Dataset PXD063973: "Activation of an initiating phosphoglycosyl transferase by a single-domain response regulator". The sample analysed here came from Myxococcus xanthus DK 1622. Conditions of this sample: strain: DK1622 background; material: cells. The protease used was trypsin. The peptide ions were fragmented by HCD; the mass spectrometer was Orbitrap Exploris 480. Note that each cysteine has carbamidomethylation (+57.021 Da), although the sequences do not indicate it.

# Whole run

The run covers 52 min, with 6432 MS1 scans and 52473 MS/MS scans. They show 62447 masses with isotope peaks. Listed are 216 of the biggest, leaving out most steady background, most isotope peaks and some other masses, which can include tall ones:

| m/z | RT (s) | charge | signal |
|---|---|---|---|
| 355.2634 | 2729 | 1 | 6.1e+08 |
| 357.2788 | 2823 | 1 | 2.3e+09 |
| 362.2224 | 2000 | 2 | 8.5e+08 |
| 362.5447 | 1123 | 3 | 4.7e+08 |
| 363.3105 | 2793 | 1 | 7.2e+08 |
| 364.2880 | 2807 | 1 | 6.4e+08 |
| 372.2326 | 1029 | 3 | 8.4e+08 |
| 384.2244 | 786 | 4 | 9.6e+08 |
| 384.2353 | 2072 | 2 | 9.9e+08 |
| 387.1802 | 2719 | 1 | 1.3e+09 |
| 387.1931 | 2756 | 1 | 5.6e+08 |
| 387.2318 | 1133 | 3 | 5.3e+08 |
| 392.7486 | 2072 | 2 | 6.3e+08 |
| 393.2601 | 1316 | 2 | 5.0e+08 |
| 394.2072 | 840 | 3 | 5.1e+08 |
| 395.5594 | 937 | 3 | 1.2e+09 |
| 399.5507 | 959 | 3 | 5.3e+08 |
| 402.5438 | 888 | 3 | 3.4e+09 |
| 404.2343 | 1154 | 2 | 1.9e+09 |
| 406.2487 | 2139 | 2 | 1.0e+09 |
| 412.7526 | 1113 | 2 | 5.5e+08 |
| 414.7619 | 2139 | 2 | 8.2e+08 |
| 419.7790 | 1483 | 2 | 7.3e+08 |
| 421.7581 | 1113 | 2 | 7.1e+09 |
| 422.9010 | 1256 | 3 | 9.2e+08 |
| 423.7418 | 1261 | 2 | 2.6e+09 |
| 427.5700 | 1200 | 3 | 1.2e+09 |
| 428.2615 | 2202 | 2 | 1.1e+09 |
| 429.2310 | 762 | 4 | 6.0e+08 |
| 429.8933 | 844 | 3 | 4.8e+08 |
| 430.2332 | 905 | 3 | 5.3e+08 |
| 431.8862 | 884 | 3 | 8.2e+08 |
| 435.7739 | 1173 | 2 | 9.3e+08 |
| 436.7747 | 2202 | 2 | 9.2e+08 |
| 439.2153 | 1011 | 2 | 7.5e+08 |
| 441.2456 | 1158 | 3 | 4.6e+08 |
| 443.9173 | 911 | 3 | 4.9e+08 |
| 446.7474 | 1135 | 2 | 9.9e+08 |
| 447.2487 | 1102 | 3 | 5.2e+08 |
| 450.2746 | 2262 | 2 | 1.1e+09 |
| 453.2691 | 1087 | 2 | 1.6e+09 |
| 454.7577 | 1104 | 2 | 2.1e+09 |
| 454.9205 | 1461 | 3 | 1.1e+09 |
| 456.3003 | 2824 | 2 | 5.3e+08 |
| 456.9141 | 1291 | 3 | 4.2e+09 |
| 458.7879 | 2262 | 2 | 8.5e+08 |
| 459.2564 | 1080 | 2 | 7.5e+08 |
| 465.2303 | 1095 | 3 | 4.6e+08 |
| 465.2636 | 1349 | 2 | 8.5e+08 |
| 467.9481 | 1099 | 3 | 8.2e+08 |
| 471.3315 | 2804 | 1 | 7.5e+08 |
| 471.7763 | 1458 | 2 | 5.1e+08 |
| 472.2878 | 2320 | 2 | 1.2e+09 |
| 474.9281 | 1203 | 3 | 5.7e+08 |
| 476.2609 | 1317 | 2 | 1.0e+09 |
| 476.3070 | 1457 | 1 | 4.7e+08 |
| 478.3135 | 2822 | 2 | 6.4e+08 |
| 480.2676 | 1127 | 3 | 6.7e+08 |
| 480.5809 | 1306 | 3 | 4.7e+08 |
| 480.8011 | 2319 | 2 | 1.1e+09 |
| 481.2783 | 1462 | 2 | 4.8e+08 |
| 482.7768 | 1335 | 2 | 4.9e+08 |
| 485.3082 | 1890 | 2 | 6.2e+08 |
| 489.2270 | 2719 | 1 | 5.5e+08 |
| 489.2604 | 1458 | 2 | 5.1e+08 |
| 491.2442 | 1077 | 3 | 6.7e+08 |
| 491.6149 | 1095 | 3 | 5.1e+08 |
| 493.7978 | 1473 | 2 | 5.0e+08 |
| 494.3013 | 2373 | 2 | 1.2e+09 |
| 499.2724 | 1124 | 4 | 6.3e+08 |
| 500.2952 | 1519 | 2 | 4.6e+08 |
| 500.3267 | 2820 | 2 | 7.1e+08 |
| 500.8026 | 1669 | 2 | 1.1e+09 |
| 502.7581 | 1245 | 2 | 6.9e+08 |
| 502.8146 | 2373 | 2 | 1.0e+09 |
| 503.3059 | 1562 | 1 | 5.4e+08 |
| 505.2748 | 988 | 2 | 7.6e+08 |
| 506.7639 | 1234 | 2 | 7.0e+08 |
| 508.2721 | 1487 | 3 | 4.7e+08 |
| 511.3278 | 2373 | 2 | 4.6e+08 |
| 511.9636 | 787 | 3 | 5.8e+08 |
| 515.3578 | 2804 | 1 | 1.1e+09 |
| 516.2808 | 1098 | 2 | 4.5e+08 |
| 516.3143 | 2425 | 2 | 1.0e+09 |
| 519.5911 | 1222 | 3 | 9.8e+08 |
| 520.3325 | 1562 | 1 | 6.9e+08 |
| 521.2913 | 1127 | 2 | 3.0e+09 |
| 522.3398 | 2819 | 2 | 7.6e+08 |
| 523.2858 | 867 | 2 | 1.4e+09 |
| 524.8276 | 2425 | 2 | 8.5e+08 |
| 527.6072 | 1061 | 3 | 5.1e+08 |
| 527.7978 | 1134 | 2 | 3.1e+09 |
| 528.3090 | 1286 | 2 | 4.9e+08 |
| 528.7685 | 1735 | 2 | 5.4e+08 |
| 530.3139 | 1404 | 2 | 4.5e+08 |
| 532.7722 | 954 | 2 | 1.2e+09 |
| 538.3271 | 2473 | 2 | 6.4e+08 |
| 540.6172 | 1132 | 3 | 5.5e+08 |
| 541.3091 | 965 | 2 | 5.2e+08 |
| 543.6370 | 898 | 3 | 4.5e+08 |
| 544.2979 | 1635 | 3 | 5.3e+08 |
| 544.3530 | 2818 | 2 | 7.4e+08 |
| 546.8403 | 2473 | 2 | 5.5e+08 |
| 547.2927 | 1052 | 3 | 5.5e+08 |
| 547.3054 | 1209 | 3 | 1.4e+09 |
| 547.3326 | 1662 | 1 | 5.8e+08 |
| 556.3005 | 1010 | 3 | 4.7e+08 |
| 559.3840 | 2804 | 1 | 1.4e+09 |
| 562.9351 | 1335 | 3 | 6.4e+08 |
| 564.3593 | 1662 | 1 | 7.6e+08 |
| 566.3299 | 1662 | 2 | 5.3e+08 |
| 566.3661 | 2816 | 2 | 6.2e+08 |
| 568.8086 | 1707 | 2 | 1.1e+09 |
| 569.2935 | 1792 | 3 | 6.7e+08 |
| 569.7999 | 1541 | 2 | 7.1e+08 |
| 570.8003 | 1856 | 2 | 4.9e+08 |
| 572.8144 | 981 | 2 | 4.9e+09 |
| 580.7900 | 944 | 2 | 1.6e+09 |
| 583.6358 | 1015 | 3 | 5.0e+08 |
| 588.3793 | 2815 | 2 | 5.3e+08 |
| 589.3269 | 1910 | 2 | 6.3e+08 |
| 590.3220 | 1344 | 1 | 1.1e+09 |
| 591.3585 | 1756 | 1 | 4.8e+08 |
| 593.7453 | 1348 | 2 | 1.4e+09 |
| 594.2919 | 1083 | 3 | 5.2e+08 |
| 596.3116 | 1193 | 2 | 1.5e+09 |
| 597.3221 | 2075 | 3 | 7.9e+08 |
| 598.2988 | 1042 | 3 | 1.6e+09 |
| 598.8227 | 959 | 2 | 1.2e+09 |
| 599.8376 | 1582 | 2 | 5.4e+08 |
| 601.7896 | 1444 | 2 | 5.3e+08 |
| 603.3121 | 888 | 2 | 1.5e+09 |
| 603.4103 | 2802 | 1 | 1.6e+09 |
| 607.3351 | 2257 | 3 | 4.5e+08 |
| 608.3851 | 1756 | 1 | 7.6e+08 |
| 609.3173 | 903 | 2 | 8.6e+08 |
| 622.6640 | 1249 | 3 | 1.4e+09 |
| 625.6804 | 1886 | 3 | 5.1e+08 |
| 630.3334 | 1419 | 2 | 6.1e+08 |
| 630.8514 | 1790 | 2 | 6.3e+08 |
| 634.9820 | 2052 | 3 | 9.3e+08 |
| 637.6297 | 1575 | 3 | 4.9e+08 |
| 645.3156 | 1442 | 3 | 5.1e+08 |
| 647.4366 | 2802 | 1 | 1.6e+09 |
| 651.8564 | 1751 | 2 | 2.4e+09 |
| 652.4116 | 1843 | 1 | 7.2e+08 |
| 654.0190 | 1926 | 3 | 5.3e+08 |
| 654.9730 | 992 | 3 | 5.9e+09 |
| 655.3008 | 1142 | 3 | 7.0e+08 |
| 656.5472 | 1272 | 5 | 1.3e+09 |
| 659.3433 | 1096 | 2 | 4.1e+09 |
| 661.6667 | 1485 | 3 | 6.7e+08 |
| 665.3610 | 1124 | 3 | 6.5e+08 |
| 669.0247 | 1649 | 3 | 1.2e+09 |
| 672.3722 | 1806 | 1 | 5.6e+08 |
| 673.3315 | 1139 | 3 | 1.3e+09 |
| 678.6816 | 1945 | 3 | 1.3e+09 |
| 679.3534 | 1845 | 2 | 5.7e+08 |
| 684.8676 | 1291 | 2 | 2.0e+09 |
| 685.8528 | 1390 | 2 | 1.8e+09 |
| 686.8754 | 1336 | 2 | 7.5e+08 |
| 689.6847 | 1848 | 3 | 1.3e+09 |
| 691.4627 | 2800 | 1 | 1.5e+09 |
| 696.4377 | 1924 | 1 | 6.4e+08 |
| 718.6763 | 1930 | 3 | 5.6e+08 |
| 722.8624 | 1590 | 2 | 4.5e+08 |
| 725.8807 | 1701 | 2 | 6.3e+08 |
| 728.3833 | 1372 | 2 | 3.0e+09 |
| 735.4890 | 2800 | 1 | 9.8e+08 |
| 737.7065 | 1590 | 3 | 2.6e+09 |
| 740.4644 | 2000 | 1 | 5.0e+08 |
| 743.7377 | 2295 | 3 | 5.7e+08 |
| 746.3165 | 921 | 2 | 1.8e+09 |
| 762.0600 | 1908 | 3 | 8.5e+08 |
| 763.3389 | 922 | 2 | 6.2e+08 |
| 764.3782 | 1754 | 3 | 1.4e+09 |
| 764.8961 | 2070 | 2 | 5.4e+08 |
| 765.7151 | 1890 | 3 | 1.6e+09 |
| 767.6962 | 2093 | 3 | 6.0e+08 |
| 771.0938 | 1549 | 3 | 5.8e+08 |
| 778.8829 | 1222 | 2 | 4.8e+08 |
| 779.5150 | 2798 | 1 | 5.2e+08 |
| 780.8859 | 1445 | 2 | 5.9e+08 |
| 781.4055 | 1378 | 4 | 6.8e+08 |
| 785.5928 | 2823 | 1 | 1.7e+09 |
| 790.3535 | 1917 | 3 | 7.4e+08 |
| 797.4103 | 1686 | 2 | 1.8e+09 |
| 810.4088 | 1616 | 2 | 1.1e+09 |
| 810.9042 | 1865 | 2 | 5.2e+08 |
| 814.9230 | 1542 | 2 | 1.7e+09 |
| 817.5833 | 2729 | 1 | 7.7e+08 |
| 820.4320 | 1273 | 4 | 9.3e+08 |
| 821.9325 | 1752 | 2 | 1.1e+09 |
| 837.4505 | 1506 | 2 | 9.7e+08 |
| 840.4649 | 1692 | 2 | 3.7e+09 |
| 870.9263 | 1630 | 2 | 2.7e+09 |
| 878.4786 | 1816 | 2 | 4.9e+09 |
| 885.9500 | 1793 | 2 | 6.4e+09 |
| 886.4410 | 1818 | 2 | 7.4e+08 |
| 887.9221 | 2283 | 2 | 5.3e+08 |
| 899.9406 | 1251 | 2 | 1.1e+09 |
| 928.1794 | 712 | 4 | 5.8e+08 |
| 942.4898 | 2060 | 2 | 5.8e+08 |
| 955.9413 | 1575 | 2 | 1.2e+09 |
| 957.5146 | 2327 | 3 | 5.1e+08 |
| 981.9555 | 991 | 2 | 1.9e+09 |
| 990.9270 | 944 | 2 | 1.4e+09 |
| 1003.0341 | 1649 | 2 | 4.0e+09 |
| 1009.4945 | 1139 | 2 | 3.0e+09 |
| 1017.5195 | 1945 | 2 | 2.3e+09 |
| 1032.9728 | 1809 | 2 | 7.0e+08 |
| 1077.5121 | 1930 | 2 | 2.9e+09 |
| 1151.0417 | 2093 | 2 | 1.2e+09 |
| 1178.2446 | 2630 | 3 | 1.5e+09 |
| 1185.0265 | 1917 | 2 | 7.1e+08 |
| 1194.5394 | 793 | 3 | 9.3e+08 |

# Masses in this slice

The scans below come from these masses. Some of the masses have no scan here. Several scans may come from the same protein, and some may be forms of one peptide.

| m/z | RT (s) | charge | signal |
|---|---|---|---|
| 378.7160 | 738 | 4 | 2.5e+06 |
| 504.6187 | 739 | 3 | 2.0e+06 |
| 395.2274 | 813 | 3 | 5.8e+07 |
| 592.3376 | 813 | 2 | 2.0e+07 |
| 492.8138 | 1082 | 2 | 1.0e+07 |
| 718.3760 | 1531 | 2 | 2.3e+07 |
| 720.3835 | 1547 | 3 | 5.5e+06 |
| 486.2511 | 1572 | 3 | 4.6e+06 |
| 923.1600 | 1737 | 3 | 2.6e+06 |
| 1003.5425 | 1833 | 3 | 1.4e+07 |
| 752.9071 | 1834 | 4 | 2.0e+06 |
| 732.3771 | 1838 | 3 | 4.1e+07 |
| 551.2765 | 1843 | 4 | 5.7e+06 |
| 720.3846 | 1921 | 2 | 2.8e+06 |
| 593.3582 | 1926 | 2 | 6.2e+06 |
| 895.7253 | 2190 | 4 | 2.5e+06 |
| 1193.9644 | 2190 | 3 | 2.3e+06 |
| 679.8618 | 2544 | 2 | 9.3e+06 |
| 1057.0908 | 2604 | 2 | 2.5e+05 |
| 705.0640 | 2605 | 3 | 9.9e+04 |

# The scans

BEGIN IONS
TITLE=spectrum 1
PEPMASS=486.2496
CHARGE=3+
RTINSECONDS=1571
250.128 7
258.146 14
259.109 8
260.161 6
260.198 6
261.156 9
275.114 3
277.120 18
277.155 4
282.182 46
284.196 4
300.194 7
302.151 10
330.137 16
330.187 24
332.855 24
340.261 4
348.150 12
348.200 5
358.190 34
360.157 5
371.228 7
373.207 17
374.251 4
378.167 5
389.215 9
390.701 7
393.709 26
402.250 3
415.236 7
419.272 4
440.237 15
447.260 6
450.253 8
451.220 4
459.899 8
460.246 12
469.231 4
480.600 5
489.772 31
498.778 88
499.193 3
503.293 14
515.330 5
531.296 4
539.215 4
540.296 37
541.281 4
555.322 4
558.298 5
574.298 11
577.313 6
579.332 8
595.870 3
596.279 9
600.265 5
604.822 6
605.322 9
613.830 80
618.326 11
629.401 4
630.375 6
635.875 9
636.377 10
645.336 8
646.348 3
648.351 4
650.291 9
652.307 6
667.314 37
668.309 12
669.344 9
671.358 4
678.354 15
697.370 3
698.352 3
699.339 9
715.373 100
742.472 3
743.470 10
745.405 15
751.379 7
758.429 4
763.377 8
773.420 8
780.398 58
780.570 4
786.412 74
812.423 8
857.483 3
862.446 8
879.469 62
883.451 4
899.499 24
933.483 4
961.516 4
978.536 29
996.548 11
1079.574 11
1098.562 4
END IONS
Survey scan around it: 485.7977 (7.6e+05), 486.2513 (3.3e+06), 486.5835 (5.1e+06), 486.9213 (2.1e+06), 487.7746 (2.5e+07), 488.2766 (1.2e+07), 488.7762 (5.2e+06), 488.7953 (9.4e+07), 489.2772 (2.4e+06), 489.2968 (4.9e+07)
Best candidate: none found

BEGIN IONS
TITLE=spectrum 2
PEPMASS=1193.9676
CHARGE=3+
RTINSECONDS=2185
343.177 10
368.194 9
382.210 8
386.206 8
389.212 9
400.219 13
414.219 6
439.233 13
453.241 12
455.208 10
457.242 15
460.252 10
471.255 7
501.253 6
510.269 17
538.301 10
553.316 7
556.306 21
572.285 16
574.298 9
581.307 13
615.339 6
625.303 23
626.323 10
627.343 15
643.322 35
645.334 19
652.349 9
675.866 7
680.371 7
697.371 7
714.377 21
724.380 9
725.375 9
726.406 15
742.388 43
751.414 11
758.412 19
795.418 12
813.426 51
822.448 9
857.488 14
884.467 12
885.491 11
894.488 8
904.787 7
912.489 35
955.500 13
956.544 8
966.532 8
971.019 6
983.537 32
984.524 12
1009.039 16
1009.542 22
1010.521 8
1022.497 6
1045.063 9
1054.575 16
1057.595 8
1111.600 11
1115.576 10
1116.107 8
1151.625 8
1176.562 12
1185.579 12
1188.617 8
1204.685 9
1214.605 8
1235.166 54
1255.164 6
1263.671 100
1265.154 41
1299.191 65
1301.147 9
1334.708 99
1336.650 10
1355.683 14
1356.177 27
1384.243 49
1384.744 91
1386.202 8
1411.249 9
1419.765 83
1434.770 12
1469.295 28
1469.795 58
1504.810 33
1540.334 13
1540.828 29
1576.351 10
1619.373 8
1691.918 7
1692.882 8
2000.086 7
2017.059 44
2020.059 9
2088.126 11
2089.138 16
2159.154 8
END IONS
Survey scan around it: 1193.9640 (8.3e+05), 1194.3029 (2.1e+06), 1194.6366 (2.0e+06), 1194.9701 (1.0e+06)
Best candidate: WGVSAAAVAVAAGPAAAAAPVEEKTEFTVVLANAGANK - near certain, 98%
Ion assignments: {"1263.671": "y26^2+", "1334.708": "y28^2+", "1384.744": "y29^2+ isotope", "1419.765": "y30^2+", "1299.191": "y27^2+", "1469.795": "y31^2+ isotope", "1235.166": "y25^2+", "813.426": "b9", "1384.243": "y29^2+", "2017.059": "y19", "742.388": "b8", "643.322": "b7", "912.489": "b10", "1504.810": "y32^2+", "983.537": "b11", "1540.828": "y33^2+ isotope", "1469.295": "y31^2+", "625.303": "b7-H2O", "1009.542": "y19^2+ isotope", "645.334": "y7", "758.412": "y8", "1054.575": "b12", "572.285": "b6", "1009.039": "y19^2+", "2089.138": "y20 isotope", "857.488": "y9", "1540.334": "y33^2+", "1434.770": "y14", "795.418": "b9-H2O", "1111.600": "b13", "2088.126": "y20", "343.177": "b3", "1115.576": "y22^2+", "460.252": "y5", "574.298": "y6", "1411.249": "y30-NH3^2+", "389.212": "y4", "1204.685": "y12", "724.380": "b8-H2O", "1188.617": "b26^2+", "1057.595": "y11", "382.210": "internal PAAAA", "894.488": "b10-H2O", "2159.154": "y21", "1619.373": "y35^2+", "956.544": "y10", "1691.918": "y16", "501.253": "b5", "1255.164": "y26-NH3^2+"}

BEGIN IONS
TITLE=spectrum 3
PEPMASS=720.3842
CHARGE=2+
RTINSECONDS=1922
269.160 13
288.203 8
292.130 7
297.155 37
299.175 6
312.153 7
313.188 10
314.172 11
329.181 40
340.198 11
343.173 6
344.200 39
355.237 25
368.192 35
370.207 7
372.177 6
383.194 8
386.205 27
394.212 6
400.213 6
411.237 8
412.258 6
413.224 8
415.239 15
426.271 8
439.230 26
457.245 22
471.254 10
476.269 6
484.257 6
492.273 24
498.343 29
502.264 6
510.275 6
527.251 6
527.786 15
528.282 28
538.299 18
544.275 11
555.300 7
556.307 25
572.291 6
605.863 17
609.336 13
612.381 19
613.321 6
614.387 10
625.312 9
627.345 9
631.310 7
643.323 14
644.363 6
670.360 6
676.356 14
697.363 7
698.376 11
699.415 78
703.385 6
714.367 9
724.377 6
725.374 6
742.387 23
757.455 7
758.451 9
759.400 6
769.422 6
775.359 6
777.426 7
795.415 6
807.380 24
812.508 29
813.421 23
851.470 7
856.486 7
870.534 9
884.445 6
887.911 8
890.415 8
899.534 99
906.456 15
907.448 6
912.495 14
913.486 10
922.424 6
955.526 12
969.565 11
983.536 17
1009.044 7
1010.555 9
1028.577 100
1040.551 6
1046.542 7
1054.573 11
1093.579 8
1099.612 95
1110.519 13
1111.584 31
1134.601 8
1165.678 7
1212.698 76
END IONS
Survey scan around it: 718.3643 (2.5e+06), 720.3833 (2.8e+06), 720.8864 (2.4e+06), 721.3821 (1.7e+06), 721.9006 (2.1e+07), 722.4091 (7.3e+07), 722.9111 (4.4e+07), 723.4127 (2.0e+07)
Relative to scan 2, this peptide measures about 2140.13 Da lighter. The peaks in common include scan 2's b6, b7, b8, b9, b10, b11, b12 and b13.
Best candidate: WGVSAAAVAVAAGPAAA - near certain, 99%
Ion assignments: {"329.181": "y4", "1111.584": "b13", "528.282": "y7", "386.205": "y5", "742.387": "b8", "813.421": "b9", "457.245": "y6", "983.536": "b11", "643.323": "b7", "912.495": "b10", "1054.573": "b12", "698.376": "y9", "625.312": "b7-H2O", "1010.555": "y13", "627.345": "y8", "1093.579": "b13-H2O", "572.291": "b6", "795.415": "b9-H2O", "343.173": "b3", "724.377": "b8-H2O"}

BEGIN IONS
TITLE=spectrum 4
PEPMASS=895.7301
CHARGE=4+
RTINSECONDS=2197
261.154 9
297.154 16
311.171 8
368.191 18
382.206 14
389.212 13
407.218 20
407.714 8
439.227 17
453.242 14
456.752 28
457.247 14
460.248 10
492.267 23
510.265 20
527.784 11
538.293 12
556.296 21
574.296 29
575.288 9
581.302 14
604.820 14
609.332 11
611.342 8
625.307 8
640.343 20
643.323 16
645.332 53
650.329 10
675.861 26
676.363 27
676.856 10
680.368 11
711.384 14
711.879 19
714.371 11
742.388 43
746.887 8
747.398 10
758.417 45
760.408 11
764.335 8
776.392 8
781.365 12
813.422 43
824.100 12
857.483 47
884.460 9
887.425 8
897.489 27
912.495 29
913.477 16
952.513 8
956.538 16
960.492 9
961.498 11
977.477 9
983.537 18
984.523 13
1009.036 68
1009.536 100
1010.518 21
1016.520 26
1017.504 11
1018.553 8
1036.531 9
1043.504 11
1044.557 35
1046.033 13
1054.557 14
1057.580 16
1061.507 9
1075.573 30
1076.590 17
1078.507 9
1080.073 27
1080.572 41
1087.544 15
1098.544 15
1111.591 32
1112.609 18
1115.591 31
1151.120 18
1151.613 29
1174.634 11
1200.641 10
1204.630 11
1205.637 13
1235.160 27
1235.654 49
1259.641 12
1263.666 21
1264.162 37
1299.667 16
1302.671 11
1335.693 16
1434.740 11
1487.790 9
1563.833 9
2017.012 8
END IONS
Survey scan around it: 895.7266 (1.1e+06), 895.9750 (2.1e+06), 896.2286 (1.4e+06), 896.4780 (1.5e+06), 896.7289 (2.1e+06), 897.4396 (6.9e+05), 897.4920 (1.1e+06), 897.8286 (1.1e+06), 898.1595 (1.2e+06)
The same neutral mass as scan 2, in a different charge state and at about the same time. Shared peaks include scan 2's y9, y10, y11, y14, y19^2+, y22^2+, y25^2+ and y26^2+.
Best candidate: WGVSAAAVAVAAGPAAAAAPVEEKTEFTVVLANAGANK - very likely, 90%
Ion assignments: {"1009.536": "y19^2+ isotope", "1009.036": "y19^2+", "645.332": "y7", "1235.654": "y25^2+ isotope", "857.483": "y9", "758.417": "y8", "742.388": "b8", "813.422": "b9", "1080.572": "y21^2+ isotope", "1264.162": "y26^2+ isotope", "1044.557": "y20^2+", "1111.591": "b13", "1115.591": "y22^2+", "912.495": "b10", "574.296": "y6", "1151.613": "y23^2+ isotope", "1080.073": "y21^2+", "1235.160": "y25^2+", "1263.666": "y26^2+", "1151.120": "y23^2+", "983.537": "b11", "643.323": "b7", "956.538": "y10", "297.154": "internal AAGP", "1057.580": "y11", "1054.557": "b12", "382.206": "internal PAAAA", "389.212": "y4", "1434.740": "y14", "460.248": "y5", "261.154": "y2", "960.492": "y18^2+", "1563.833": "b19", "311.171": "internal PAAA", "625.307": "b7-H2O"}

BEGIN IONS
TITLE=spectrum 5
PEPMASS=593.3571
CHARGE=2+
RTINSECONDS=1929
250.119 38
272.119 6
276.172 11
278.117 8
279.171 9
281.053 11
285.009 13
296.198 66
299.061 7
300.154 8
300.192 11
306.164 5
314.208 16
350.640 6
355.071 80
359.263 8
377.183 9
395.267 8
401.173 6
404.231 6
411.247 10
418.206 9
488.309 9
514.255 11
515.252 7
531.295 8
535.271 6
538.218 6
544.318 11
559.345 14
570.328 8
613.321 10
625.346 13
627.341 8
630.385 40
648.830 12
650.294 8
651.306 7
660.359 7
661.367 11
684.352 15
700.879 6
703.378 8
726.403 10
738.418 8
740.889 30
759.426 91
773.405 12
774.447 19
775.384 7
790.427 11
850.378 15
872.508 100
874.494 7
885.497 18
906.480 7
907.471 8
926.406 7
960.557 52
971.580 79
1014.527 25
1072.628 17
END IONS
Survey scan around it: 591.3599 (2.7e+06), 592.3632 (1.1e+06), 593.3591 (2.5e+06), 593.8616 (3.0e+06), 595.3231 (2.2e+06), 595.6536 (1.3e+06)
Best candidate: LTVLEAAELVK - near certain, 99%
Ion assignments: {"872.508": "y8", "759.426": "y7", "971.580": "y9", "296.198": "b3-H2O", "630.385": "y6", "1072.628": "y10", "314.208": "b3", "559.345": "y5", "488.309": "y4", "359.263": "y3"}

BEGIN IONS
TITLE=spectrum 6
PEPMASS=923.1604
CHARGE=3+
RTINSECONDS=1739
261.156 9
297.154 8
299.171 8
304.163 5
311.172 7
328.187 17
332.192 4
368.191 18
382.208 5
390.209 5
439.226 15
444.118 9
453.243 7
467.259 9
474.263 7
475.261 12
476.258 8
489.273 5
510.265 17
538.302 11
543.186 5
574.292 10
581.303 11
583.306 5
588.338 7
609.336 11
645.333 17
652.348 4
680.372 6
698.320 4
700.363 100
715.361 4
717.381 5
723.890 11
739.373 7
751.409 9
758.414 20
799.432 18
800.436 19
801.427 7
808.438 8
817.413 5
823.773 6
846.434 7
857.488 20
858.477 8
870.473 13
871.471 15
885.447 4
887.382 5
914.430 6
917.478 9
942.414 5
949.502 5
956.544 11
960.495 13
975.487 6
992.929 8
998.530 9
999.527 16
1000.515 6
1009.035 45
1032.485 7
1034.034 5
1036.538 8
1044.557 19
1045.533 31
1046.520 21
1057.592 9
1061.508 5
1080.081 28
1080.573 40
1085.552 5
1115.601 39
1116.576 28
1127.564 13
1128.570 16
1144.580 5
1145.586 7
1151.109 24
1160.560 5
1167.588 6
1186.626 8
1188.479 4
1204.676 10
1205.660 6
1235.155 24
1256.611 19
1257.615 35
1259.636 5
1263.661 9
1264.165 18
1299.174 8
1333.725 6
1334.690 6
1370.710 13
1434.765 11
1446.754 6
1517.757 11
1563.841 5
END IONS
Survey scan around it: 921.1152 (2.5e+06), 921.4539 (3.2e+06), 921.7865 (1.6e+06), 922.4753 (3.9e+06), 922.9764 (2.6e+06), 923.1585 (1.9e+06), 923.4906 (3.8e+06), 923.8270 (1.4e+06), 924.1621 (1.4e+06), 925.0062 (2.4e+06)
Compared with scan 2, this peptide measures about 812.42 Da lighter. Recurring here: that scan's y10, y11, y12, y19^2+, y25^2+, y26^2+, y27^2+ and y28^2+. Moved by the same mass: that scan's b13 to 299.171 (b4 here).
Best candidate: VAAGPAAAAAPVEEKTEFTVVLANAGANK - near certain, 99%
Ion assignments: {"1009.035": "y19^2+", "1080.573": "y21^2+ isotope", "1115.601": "y22^2+", "1080.081": "y21^2+", "1235.155": "y25^2+", "1151.109": "y23^2+", "857.488": "y9", "758.414": "y8", "1044.557": "y20^2+", "1264.165": "y26^2+ isotope", "645.333": "y7", "960.495": "y18^2+", "1434.765": "b16", "609.336": "b8", "956.544": "y10", "538.302": "b7", "574.292": "y6", "1204.676": "y12", "917.478": "precursor-NH3^3+", "261.156": "y2", "467.259": "b6", "1057.592": "y11", "751.409": "b10", "1263.661": "y26^2+", "1299.174": "y27^2+", "299.171": "b4", "297.154": "internal AAGP", "1186.626": "y24^2+", "311.172": "internal PAAA", "453.243": "internal PAAAAA", "1145.586": "b24-H2O^2+", "680.372": "b9", "1000.515": "y19-NH3^2+", "1333.725": "b15", "1334.690": "y28^2+", "583.306": "internal PVEEK", "382.208": "internal PAAAA", "332.192": "y3"}

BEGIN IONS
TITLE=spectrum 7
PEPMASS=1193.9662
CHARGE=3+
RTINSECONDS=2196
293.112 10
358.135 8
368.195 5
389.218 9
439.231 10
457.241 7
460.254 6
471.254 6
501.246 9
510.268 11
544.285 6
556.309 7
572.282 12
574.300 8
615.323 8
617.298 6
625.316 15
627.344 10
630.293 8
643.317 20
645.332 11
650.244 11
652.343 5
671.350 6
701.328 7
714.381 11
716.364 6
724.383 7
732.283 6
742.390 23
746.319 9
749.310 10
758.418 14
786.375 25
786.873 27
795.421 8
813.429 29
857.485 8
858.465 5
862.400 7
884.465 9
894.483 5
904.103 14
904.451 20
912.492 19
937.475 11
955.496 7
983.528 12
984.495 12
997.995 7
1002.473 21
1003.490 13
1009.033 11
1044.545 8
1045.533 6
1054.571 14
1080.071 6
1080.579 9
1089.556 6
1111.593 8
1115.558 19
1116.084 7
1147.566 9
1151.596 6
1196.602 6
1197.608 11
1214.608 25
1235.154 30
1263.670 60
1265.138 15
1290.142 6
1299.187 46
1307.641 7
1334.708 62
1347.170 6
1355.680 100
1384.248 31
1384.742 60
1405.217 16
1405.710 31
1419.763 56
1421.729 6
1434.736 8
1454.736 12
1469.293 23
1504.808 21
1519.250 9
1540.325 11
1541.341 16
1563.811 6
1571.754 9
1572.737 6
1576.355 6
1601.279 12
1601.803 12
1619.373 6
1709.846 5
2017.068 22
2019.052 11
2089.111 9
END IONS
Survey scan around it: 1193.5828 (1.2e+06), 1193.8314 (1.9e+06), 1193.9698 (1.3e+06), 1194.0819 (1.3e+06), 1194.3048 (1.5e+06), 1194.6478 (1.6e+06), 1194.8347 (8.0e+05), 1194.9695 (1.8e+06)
Same precursor as scan 2 and at about the same time. Shared peaks include that scan's y27^2+, y28^2+, y29^2+, y30^2+, y31^2+, y32^2+, y33^2+ and y35^2+.
Best candidate: WGVSAAAVAVAAGPAAAAAPVEEKTEFTVVLANAGANK - very likely, 95%
Ion assignments: {"1334.708": "y28^2+", "1263.670": "y26^2+", "1384.742": "y29^2+ isotope", "1419.763": "y30^2+", "1299.187": "y27^2+", "1384.248": "y29^2+", "1235.154": "y25^2+", "813.429": "b9", "1469.293": "y31^2+", "742.390": "b8", "2017.068": "y19", "1504.808": "y32^2+", "643.317": "b7", "912.492": "b10", "625.316": "b7-H2O", "1054.571": "b12", "758.418": "y8", "983.528": "b11", "572.282": "b6", "1009.033": "y19^2+", "645.332": "y7", "1540.325": "y33^2+", "1080.579": "y21^2+ isotope", "389.218": "y4", "501.246": "b5", "574.300": "y6", "1044.545": "y20^2+", "857.485": "y9", "615.323": "a7", "795.421": "b9-H2O", "1111.593": "b13", "1434.736": "y14", "724.383": "b8-H2O", "460.254": "y5", "1421.729": "b17", "1619.373": "y35^2+", "1563.811": "b19", "544.285": "a6", "1080.071": "y21^2+", "894.483": "b10-H2O"}

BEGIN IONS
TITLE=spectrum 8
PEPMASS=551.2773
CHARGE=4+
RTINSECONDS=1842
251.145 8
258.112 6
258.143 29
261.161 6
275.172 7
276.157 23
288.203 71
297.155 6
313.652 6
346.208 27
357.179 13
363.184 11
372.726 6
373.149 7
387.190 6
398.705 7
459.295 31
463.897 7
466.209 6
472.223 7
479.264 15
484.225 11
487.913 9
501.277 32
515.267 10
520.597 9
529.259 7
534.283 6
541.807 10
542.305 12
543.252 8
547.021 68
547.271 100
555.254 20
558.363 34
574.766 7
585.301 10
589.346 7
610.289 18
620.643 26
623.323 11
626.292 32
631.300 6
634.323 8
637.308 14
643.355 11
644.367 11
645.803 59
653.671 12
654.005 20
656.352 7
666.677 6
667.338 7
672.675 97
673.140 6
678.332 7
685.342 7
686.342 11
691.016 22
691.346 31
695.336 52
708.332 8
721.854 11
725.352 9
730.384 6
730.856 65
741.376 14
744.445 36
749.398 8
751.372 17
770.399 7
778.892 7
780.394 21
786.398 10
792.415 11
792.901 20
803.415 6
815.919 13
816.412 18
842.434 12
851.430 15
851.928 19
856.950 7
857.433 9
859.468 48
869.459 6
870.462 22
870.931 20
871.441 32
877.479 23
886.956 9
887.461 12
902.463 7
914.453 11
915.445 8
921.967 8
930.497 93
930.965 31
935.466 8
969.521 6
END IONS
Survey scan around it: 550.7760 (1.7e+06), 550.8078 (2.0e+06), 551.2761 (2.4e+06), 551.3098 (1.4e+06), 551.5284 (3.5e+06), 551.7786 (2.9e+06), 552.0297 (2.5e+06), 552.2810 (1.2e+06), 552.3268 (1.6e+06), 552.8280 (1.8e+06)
Best candidate: WGVSAAAVAVAAGPAAAAAPVEEK with a calcium ion in place of two protons (+37.947 Da) (unlocalised) - toss-up, 40%
Ion assignments: {"547.271": "precursor-NH3^4+ isotope", "547.021": "precursor-NH3^4+", "730.856": "y16^2+", "645.803": "y14^2+", "695.336": "y15^2+", "258.143": "y2-H2O", "276.157": "y2", "780.394": "y17^2+", "851.928": "y19^2+ isotope", "610.289": "y13^2+", "851.430": "y19^2+", "815.919": "y18^2+", "842.434": "y19-H2O^2+", "887.461": "y20^2+ isotope", "721.854": "y16-H2O^2+", "686.342": "y15-H2O^2+", "886.956": "y20^2+", "921.967": "y21-NH3^2+", "574.766": "y12^2+", "297.155": "internal AAGP"}

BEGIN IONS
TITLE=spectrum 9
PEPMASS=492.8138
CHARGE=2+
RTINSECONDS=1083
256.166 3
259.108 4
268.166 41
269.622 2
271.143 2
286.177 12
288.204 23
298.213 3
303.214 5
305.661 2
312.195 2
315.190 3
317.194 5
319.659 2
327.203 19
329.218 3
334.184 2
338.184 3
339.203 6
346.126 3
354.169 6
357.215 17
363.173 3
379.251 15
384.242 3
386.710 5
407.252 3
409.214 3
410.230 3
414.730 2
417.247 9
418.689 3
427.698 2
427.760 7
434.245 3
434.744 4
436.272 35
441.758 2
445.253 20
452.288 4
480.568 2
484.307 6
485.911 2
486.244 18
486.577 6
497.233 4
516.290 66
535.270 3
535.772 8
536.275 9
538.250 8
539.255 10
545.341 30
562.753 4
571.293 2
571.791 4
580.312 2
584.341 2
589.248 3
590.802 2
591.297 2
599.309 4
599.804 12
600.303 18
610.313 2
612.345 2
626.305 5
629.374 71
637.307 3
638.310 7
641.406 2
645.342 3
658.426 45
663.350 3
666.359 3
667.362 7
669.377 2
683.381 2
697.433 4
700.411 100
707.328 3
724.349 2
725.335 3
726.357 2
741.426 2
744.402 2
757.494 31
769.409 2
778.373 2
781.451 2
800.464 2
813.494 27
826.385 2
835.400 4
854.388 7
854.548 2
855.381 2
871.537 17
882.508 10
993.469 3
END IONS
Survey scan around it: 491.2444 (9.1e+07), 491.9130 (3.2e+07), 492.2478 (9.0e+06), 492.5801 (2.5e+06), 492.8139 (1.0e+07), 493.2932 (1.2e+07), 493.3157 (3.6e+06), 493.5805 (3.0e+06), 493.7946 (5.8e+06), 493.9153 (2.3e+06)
Best candidate: INVIKEIR - near certain, 99%
Ion assignments: {"658.426": "y5", "436.272": "y7^2+", "757.494": "y6", "545.341": "y4", "288.204": "y2", "327.203": "b3", "871.537": "y7", "379.251": "y6^2+", "417.247": "y3", "427.760": "y7-NH3^2+"}

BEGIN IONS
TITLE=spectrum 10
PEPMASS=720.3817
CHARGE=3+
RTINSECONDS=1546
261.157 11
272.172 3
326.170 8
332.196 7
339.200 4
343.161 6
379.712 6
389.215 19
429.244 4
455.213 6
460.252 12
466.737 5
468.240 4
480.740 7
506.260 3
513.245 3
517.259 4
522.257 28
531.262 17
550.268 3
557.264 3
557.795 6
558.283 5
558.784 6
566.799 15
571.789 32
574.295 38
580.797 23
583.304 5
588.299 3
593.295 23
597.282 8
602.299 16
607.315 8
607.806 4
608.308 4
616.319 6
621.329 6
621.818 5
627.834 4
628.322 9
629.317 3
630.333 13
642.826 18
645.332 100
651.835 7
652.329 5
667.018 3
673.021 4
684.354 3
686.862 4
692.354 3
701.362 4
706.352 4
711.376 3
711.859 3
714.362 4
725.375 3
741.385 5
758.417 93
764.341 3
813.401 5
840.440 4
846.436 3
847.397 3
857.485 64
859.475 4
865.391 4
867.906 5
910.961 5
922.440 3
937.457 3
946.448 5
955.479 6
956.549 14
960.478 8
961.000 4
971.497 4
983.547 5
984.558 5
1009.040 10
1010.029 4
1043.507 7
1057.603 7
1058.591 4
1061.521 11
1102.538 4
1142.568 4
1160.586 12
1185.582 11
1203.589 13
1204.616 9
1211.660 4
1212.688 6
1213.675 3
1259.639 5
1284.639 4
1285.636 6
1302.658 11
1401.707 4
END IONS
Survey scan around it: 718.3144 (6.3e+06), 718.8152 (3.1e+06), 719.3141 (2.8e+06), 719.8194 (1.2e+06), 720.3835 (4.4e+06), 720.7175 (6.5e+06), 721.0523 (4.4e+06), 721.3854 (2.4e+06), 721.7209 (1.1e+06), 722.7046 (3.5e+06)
Relative to scan 6, this peptide measures about 608.34 Da lighter. The peaks in common include scan 6's y3, y6, y7, y8, y9, y10, y11 and y19^2+. Shifted by that mass: scan 6's b15 to 725.375 (b7 here).
Best candidate: AAPVEEKTEFTVVLANAGANK - near certain, 99%
Ion assignments: {"645.332": "y7", "758.417": "y8", "857.485": "y9", "574.295": "y6", "593.295": "b11-H2O^2+", "389.215": "y4", "642.826": "b12-H2O^2+", "602.299": "b11^2+", "956.549": "y10", "1203.589": "b11", "460.252": "y5", "1185.582": "b11-H2O", "1302.658": "b12", "261.157": "y2", "1009.040": "y19^2+", "597.282": "b6", "326.170": "internal PVE", "651.835": "b12^2+", "332.196": "y3", "1057.603": "y11", "955.479": "b9", "379.712": "y8^2+", "455.213": "internal PVEE", "1285.636": "b12-NH3", "741.385": "y8-NH3", "910.961": "y17^2+", "1102.538": "b10", "1401.707": "b13", "701.362": "b13^2+", "429.244": "y9^2+", "339.200": "b4", "468.240": "b5", "1284.639": "b12-H2O", "673.021": "y19^3+", "937.457": "b9-H2O", "506.260": "internal KTEF", "557.264": "y6-NH3", "692.354": "b13-H2O^2+", "684.354": "internal PVEEKT", "846.436": "y16^2+", "725.375": "b7"}

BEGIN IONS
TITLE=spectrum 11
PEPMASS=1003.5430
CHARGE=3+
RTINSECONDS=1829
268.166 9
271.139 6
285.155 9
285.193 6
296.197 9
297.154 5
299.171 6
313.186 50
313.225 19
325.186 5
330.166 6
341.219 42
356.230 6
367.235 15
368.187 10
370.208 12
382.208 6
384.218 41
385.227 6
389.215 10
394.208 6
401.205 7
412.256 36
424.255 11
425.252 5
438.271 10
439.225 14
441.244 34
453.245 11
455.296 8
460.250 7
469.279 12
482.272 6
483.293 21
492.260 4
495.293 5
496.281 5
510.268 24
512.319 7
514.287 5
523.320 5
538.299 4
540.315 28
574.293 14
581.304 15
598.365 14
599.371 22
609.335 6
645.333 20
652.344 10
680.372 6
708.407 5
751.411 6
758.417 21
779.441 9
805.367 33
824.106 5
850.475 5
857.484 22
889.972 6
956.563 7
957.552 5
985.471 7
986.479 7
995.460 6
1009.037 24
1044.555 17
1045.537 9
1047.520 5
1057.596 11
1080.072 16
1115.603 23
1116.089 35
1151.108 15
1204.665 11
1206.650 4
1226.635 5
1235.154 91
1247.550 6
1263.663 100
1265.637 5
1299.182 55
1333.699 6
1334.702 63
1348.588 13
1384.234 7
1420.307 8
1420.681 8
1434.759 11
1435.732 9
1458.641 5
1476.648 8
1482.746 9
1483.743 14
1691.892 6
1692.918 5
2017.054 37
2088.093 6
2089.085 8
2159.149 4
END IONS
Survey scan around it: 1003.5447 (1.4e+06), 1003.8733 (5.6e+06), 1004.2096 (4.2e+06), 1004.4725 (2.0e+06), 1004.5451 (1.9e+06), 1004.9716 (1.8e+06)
Against scan 6, the neutral mass is about 241.15 Da heavier. The peaks in common include that scan's y19^2+, y20^2+, y21^2+, y23^2+, y25^2+, y26^2+, y27^2+ and y28^2+. Shifted by that mass: scan 6's b4 to 540.315 (b7 here), b6 to 708.407 (b9 here), b7 to 779.441 (b10 here), b8 to 850.475 (b11 here).
Best candidate: AVAVAAGPAAAAAPVEEKTEFTVVLANAGANK - near certain, 99%
Ion assignments: {"1263.663": "y26^2+", "1235.154": "y25^2+", "1334.702": "y28^2+", "1299.182": "y27^2+", "313.186": "internal AVAA", "341.219": "b4", "2017.054": "y19", "412.256": "b5", "540.315": "b7", "1009.037": "y19^2+", "857.484": "y9", "483.293": "b6", "758.417": "y8", "645.333": "y7", "313.225": "a4", "1044.555": "y20^2+", "1080.072": "y21^2+", "1151.108": "y23^2+", "574.293": "y6", "370.208": "internal LANA", "453.245": "internal PAAAAA", "1204.665": "y12", "1057.596": "y11", "1434.759": "y14", "389.215": "y4", "779.441": "b10", "285.155": "internal AAAA", "268.166": "internal APV", "2089.085": "y20 isotope", "455.296": "a6", "956.563": "y10", "512.319": "a7", "460.250": "y5", "1384.234": "y29^2+", "382.208": "internal PAAAA", "2088.093": "y20", "299.171": "internal LAN", "1691.892": "y16", "1333.699": "y13", "297.154": "internal AAGP", "1226.635": "y25-NH3^2+", "708.407": "b9", "850.475": "b11", "2159.149": "y21"}

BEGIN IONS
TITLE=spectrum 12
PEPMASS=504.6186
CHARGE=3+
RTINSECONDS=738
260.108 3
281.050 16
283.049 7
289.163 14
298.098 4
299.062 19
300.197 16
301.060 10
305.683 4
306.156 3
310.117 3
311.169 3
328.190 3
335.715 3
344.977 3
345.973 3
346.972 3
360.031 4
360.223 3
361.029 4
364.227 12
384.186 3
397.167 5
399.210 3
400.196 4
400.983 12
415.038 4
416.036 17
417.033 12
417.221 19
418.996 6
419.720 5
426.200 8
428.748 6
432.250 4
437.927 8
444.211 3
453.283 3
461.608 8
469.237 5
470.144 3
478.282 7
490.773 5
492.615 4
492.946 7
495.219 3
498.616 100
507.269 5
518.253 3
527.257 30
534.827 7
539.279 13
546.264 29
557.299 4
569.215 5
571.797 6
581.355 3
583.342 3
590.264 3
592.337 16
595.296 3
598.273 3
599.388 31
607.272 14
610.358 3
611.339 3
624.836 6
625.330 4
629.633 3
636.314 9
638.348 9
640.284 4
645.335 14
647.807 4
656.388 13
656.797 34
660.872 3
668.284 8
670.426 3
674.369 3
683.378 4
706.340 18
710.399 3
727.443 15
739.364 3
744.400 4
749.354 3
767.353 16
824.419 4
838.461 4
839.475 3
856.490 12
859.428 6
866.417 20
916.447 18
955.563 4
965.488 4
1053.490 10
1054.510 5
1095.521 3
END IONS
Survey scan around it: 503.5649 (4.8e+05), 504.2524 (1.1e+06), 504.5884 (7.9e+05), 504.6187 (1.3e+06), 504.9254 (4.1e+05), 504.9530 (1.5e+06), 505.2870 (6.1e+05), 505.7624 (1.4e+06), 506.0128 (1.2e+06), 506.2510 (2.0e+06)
Best candidate: EAKDLVEGAPK(me)NVK - very likely, 85%
Ion assignments: {"498.616": "precursor-H2O^3+", "599.388": "y5", "300.197": "y5^2+", "592.337": "y11^2+", "727.443": "y7", "539.279": "b5-H2O", "656.388": "y12^2+", "364.227": "y7^2+", "856.490": "y8", "638.348": "b6-H2O", "461.608": "y13^3+", "426.200": "b4-H2O", "437.927": "y12^3+", "534.827": "y10^2+", "478.282": "y9^2+", "428.748": "y8^2+", "624.836": "b12-H2O^2+", "557.299": "b5", "824.419": "b8-H2O", "625.330": "b12-NH3^2+", "955.563": "y9", "683.378": "b13^2+", "670.426": "y6", "444.211": "b4", "453.283": "internal PK(me)NV", "335.715": "y6^2+", "311.169": "b3-H2O", "839.475": "y8-NH3", "360.223": "y3", "674.369": "b13-H2O^2+", "583.342": "y11-H2O^2+"}

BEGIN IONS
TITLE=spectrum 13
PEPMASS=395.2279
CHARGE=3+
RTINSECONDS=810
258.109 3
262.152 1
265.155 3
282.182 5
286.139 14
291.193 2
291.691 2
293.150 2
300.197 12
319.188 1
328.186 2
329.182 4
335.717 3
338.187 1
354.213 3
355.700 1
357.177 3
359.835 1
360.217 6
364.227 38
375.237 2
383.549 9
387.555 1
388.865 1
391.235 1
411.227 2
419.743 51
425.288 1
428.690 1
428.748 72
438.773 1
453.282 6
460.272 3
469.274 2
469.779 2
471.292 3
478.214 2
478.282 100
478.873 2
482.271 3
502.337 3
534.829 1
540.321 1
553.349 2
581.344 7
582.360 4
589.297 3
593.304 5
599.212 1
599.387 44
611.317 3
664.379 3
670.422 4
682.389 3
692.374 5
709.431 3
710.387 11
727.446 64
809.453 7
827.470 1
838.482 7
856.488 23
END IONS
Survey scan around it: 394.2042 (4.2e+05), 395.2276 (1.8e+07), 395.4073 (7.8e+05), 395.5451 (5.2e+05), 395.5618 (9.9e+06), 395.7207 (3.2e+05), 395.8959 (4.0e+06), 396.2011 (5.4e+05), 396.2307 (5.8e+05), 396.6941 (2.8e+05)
Against scan 12, this peptide measures about 328.17 Da lighter. Recurring here: scan 12's y6, y6^2+, y7, y7^2+, y8, y8^2+, y9^2+ and y10^2+.
Best candidate: DLVEGAPK(me)NVK - very likely, 85%
Ion assignments: {"478.282": "y9^2+", "428.748": "y8^2+", "727.446": "y7", "419.743": "y8-H2O^2+", "599.387": "y5", "364.227": "y7^2+", "856.488": "y8", "286.139": "internal VEG", "300.197": "y5^2+", "838.482": "y8-H2O", "453.282": "internal PK(me)NV", "582.360": "y5-NH3", "670.422": "y6", "357.177": "internal VEGA", "335.717": "y6^2+", "502.337": "y4", "258.109": "internal EGA", "354.213": "internal PK(me)N", "328.186": "b3", "469.274": "y9-H2O^2+", "534.829": "y10^2+", "319.188": "y9^3+"}

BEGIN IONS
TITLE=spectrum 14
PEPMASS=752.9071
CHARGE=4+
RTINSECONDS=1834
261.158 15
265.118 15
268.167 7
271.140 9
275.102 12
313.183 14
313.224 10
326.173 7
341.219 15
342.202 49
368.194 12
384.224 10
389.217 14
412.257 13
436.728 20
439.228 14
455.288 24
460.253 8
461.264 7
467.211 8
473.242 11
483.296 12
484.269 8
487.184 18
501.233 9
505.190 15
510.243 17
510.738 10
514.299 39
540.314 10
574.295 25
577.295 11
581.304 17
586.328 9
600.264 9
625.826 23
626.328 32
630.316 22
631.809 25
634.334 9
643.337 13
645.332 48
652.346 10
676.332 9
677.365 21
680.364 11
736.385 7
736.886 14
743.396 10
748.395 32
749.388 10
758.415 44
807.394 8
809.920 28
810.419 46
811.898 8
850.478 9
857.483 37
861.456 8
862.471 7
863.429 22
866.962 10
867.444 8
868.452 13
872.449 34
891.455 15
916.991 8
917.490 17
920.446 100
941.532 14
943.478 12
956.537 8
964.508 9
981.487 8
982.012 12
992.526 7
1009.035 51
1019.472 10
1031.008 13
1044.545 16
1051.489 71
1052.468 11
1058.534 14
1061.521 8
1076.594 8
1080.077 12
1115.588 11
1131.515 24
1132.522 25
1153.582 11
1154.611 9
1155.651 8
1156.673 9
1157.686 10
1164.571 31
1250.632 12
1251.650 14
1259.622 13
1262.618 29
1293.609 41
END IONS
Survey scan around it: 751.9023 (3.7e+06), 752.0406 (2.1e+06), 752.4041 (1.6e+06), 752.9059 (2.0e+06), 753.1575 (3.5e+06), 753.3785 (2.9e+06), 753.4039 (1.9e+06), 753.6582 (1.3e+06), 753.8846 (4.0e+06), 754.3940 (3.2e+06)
Same neutral mass as scan 11, in a different charge state and at about the same time. Shared peaks include that scan's y5, y6, y7, y8, y9, y19^2+, y20^2+ and y21^2+.
Best candidate: AVAVAAGPAAAAAPVEEKTEFTVVLANAGANK - near certain, 99%
Ion assignments: {"1009.035": "y19^2+", "645.332": "y7", "758.415": "y8", "857.483": "y9", "748.395": "precursor-H2O^4+", "574.295": "y6", "1044.545": "y20^2+", "341.219": "b4", "261.158": "y2", "389.217": "y4", "412.257": "b5", "1080.077": "y21^2+", "483.296": "b6", "1115.588": "y22^2+", "313.224": "a4", "540.314": "b7", "850.478": "b11", "460.253": "y5", "268.167": "internal APV", "326.173": "internal PVE"}

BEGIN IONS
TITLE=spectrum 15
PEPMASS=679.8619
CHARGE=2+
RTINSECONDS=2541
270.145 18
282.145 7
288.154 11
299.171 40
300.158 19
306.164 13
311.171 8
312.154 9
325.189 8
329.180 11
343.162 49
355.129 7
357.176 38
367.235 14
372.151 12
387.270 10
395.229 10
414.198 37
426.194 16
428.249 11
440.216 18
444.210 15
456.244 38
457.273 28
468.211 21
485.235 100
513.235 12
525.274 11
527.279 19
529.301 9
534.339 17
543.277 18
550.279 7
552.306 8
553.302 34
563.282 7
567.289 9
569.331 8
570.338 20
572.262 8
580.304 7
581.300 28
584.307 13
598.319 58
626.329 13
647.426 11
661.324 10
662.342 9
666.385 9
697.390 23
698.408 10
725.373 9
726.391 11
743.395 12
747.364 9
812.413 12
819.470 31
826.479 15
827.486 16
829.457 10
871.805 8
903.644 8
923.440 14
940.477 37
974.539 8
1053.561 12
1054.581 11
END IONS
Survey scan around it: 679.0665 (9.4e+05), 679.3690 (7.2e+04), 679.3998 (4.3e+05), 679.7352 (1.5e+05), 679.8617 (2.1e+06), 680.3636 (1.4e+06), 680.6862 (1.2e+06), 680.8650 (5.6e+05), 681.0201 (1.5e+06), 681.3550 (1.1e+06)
Best candidate: ADLNAIVDQLSSL - near certain, 99%
Ion assignments: {"485.235": "b5", "598.319": "b6", "343.162": "internal DLN", "299.171": "internal LNA", "357.176": "internal DQL", "456.244": "internal IVDQ", "940.477": "b9", "414.198": "b4", "581.300": "b6-NH3", "697.390": "b7", "468.211": "b5-NH3", "300.158": "b3", "444.210": "internal DQLS", "923.440": "b9-NH3", "306.164": "y3", "1053.561": "b10", "743.395": "y7-H2O", "812.413": "b8", "288.154": "y3-H2O", "329.180": "internal QLS", "662.342": "y6", "529.301": "y5-H2O", "311.171": "internal QLS-H2O", "282.145": "b3-H2O", "580.304": "b6-H2O"}

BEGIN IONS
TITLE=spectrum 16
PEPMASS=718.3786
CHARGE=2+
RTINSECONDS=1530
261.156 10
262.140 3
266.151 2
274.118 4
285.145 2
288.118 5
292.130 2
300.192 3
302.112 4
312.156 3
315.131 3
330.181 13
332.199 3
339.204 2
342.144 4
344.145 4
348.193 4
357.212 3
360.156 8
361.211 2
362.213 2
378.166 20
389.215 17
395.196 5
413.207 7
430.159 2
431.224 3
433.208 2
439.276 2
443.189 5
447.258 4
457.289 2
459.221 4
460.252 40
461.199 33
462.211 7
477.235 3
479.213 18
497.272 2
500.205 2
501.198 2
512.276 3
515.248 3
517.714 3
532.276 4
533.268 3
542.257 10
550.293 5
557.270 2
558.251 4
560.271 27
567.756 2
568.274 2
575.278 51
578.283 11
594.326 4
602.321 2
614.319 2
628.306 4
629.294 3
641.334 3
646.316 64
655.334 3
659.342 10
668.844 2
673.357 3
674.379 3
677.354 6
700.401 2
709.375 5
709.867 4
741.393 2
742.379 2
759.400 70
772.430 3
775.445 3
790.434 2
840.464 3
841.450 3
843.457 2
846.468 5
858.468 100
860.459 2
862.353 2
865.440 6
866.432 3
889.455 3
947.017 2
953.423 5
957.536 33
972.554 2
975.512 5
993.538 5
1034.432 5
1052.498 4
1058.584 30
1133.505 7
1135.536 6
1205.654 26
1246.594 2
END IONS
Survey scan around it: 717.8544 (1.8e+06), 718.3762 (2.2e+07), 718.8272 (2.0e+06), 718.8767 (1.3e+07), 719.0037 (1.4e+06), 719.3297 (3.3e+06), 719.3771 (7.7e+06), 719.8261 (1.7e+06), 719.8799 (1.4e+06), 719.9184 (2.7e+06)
Compared with scan 10, the neutral mass is about 723.38 Da lighter. The peaks in common include scan 10's y2, y4 and y5.
Best candidate: TEFTVVLAN(deam)AGANK - near certain, 98%
Ion assignments: {"858.468": "y9", "759.400": "y8", "646.316": "y7", "575.278": "y6", "460.252": "y5", "957.536": "y10", "461.199": "b4-H2O", "1058.584": "y11", "560.271": "b5-H2O", "1205.654": "y12", "378.166": "b3", "479.213": "b4", "389.215": "y4", "330.181": "internal FTV-H2O", "578.283": "b5", "659.342": "b6-H2O", "261.156": "y2", "360.156": "b3-H2O", "677.354": "b6", "709.375": "precursor-H2O^2+", "594.326": "y12-H2O^2+", "709.867": "precursor-NH3^2+", "447.258": "internal FTVV", "348.193": "internal FTV", "558.251": "y6-NH3", "772.430": "b7-H2O", "300.192": "internal TVV", "629.294": "y7-NH3", "477.235": "internal EFTV", "315.131": "internal AN(deam)AG", "841.450": "y9-NH3", "742.379": "y8-NH3", "790.434": "b7", "843.457": "b8-H2O"}

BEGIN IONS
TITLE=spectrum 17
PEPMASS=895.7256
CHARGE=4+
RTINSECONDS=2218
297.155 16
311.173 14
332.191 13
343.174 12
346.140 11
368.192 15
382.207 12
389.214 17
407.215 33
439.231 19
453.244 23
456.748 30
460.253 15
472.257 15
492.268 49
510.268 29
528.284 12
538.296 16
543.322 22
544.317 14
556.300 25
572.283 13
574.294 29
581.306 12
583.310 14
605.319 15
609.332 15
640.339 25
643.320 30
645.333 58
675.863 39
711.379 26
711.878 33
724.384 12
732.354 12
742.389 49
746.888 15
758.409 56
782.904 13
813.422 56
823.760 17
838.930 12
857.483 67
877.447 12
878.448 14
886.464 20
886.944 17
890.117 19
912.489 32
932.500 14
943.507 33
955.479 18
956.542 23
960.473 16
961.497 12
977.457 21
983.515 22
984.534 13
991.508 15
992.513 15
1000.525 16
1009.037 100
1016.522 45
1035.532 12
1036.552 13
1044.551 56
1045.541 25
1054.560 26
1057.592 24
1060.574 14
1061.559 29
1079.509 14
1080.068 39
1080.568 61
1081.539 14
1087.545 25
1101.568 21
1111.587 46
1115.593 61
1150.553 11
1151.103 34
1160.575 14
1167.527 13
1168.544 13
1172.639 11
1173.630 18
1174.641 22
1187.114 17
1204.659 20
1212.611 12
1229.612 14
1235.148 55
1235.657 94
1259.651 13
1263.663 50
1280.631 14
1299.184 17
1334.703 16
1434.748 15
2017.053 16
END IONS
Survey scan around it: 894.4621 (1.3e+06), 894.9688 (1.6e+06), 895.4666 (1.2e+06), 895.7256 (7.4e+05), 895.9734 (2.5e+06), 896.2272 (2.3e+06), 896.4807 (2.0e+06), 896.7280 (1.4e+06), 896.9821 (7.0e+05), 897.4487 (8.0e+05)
Same neutral mass as scan 7, at another charge and at about the same time. The peaks in common include scan 7's y19, y19^2+, y20^2+, y21^2+, y25^2+, y26^2+, y27^2+ and y28^2+.
Best candidate: WGVSAAAVAVAAGPAAAAAPVEEKTEFTVVLANAGANK - near certain, 99%
Ion assignments: {"1009.037": "y19^2+", "1235.657": "y25^2+ isotope", "857.483": "y9", "1115.593": "y22^2+", "1080.568": "y21^2+ isotope", "645.333": "y7", "758.409": "y8", "813.422": "b9", "1044.551": "y20^2+", "1235.148": "y25^2+", "1263.663": "y26^2+", "742.389": "b8", "1111.587": "b13", "1080.068": "y21^2+", "1151.103": "y23^2+", "912.489": "b10", "643.320": "b7", "574.294": "y6", "1054.560": "b12", "1057.592": "y11", "453.244": "internal PAAAAA", "956.542": "y10", "983.515": "b11", "1204.659": "y12", "823.760": "y25^3+", "1299.184": "y27^2+", "389.214": "y4", "2017.053": "y19", "297.155": "internal AAGP", "1334.703": "y28^2+", "1000.525": "y19-NH3^2+", "1434.748": "y14", "460.253": "y5", "583.310": "internal PVEEK", "311.173": "internal PAAA", "1036.552": "b12-H2O", "332.191": "y3", "572.283": "b6", "343.174": "b3", "1035.532": "y20-H2O^2+", "382.207": "internal PAAAA", "724.384": "b8-H2O"}

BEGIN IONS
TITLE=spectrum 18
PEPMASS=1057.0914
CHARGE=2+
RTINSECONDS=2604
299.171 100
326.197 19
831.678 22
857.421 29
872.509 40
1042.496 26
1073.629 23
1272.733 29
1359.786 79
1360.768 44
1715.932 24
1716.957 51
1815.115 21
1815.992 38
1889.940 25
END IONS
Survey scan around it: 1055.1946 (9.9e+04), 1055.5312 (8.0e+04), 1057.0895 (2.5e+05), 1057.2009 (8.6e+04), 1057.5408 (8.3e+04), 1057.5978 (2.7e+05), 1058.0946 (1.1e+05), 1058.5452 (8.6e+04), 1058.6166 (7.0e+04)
Best candidate: NAIVDQLSSLTVLEAAELVK - very likely, 90%
Ion assignments: {"299.171": "b3", "1359.786": "y13", "872.509": "y8", "1272.733": "y12", "1715.932": "y16"}

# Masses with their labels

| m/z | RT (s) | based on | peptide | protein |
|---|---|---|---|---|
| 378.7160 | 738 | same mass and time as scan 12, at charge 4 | EAKDLVEGAPK(me)NVK | rplL |
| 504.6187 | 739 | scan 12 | EAKDLVEGAPK(me)NVK | rplL |
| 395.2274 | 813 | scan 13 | DLVEGAPK(me)NVK | rplL |
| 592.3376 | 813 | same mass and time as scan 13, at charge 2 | DLVEGAPK(me)NVK | rplL |
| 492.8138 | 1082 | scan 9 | INVIKEIR | rplL |
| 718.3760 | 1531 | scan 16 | TEFTVVLAN(deam)AGANK | rplL |
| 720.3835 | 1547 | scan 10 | AAPVEEKTEFTVVLANAGANK | rplL |
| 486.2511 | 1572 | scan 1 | unassigned | - |
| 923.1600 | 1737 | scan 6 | VAAGPAAAAAPVEEKTEFTVVLANAGANK | rplL |
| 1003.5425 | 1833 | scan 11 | AVAVAAGPAAAAAPVEEKTEFTVVLANAGANK | rplL |
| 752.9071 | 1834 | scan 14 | AVAVAAGPAAAAAPVEEKTEFTVVLANAGANK | rplL |
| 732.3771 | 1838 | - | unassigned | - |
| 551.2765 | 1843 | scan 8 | WGVSAAAVAVAAGPAAAAAPVEEK and a calcium ion in place of two protons (+37.947 Da), position not fixed by the fragments (only a guess) | rplL, if the peptide is right |
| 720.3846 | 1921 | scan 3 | WGVSAAAVAVAAGPAAA | rplL |
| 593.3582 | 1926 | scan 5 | LTVLEAAELVK | rplL |
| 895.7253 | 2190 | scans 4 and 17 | WGVSAAAVAVAAGPAAAAAPVEEKTEFTVVLANAGANK | rplL |
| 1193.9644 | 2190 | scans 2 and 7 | WGVSAAAVAVAAGPAAAAAPVEEKTEFTVVLANAGANK | rplL |
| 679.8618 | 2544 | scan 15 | ADLNAIVDQLSSL | rplL |
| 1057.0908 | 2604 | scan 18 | NAIVDQLSSLTVLEAAELVK | rplL |
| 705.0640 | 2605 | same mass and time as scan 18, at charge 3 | NAIVDQLSSLTVLEAAELVK | rplL |

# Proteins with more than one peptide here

- Scans 2, 3, 4, 5, 6, 7, 9, 10, 11, 12, 13, 14, 15, 16, 17 and 18: 12 peptides of Large ribosomal subunit protein bL12 (rplL, Q1D7U4). These scans cover residues 2-24, 30-75 and 84-97 of its 122 residues. Scan 8 may belong here too.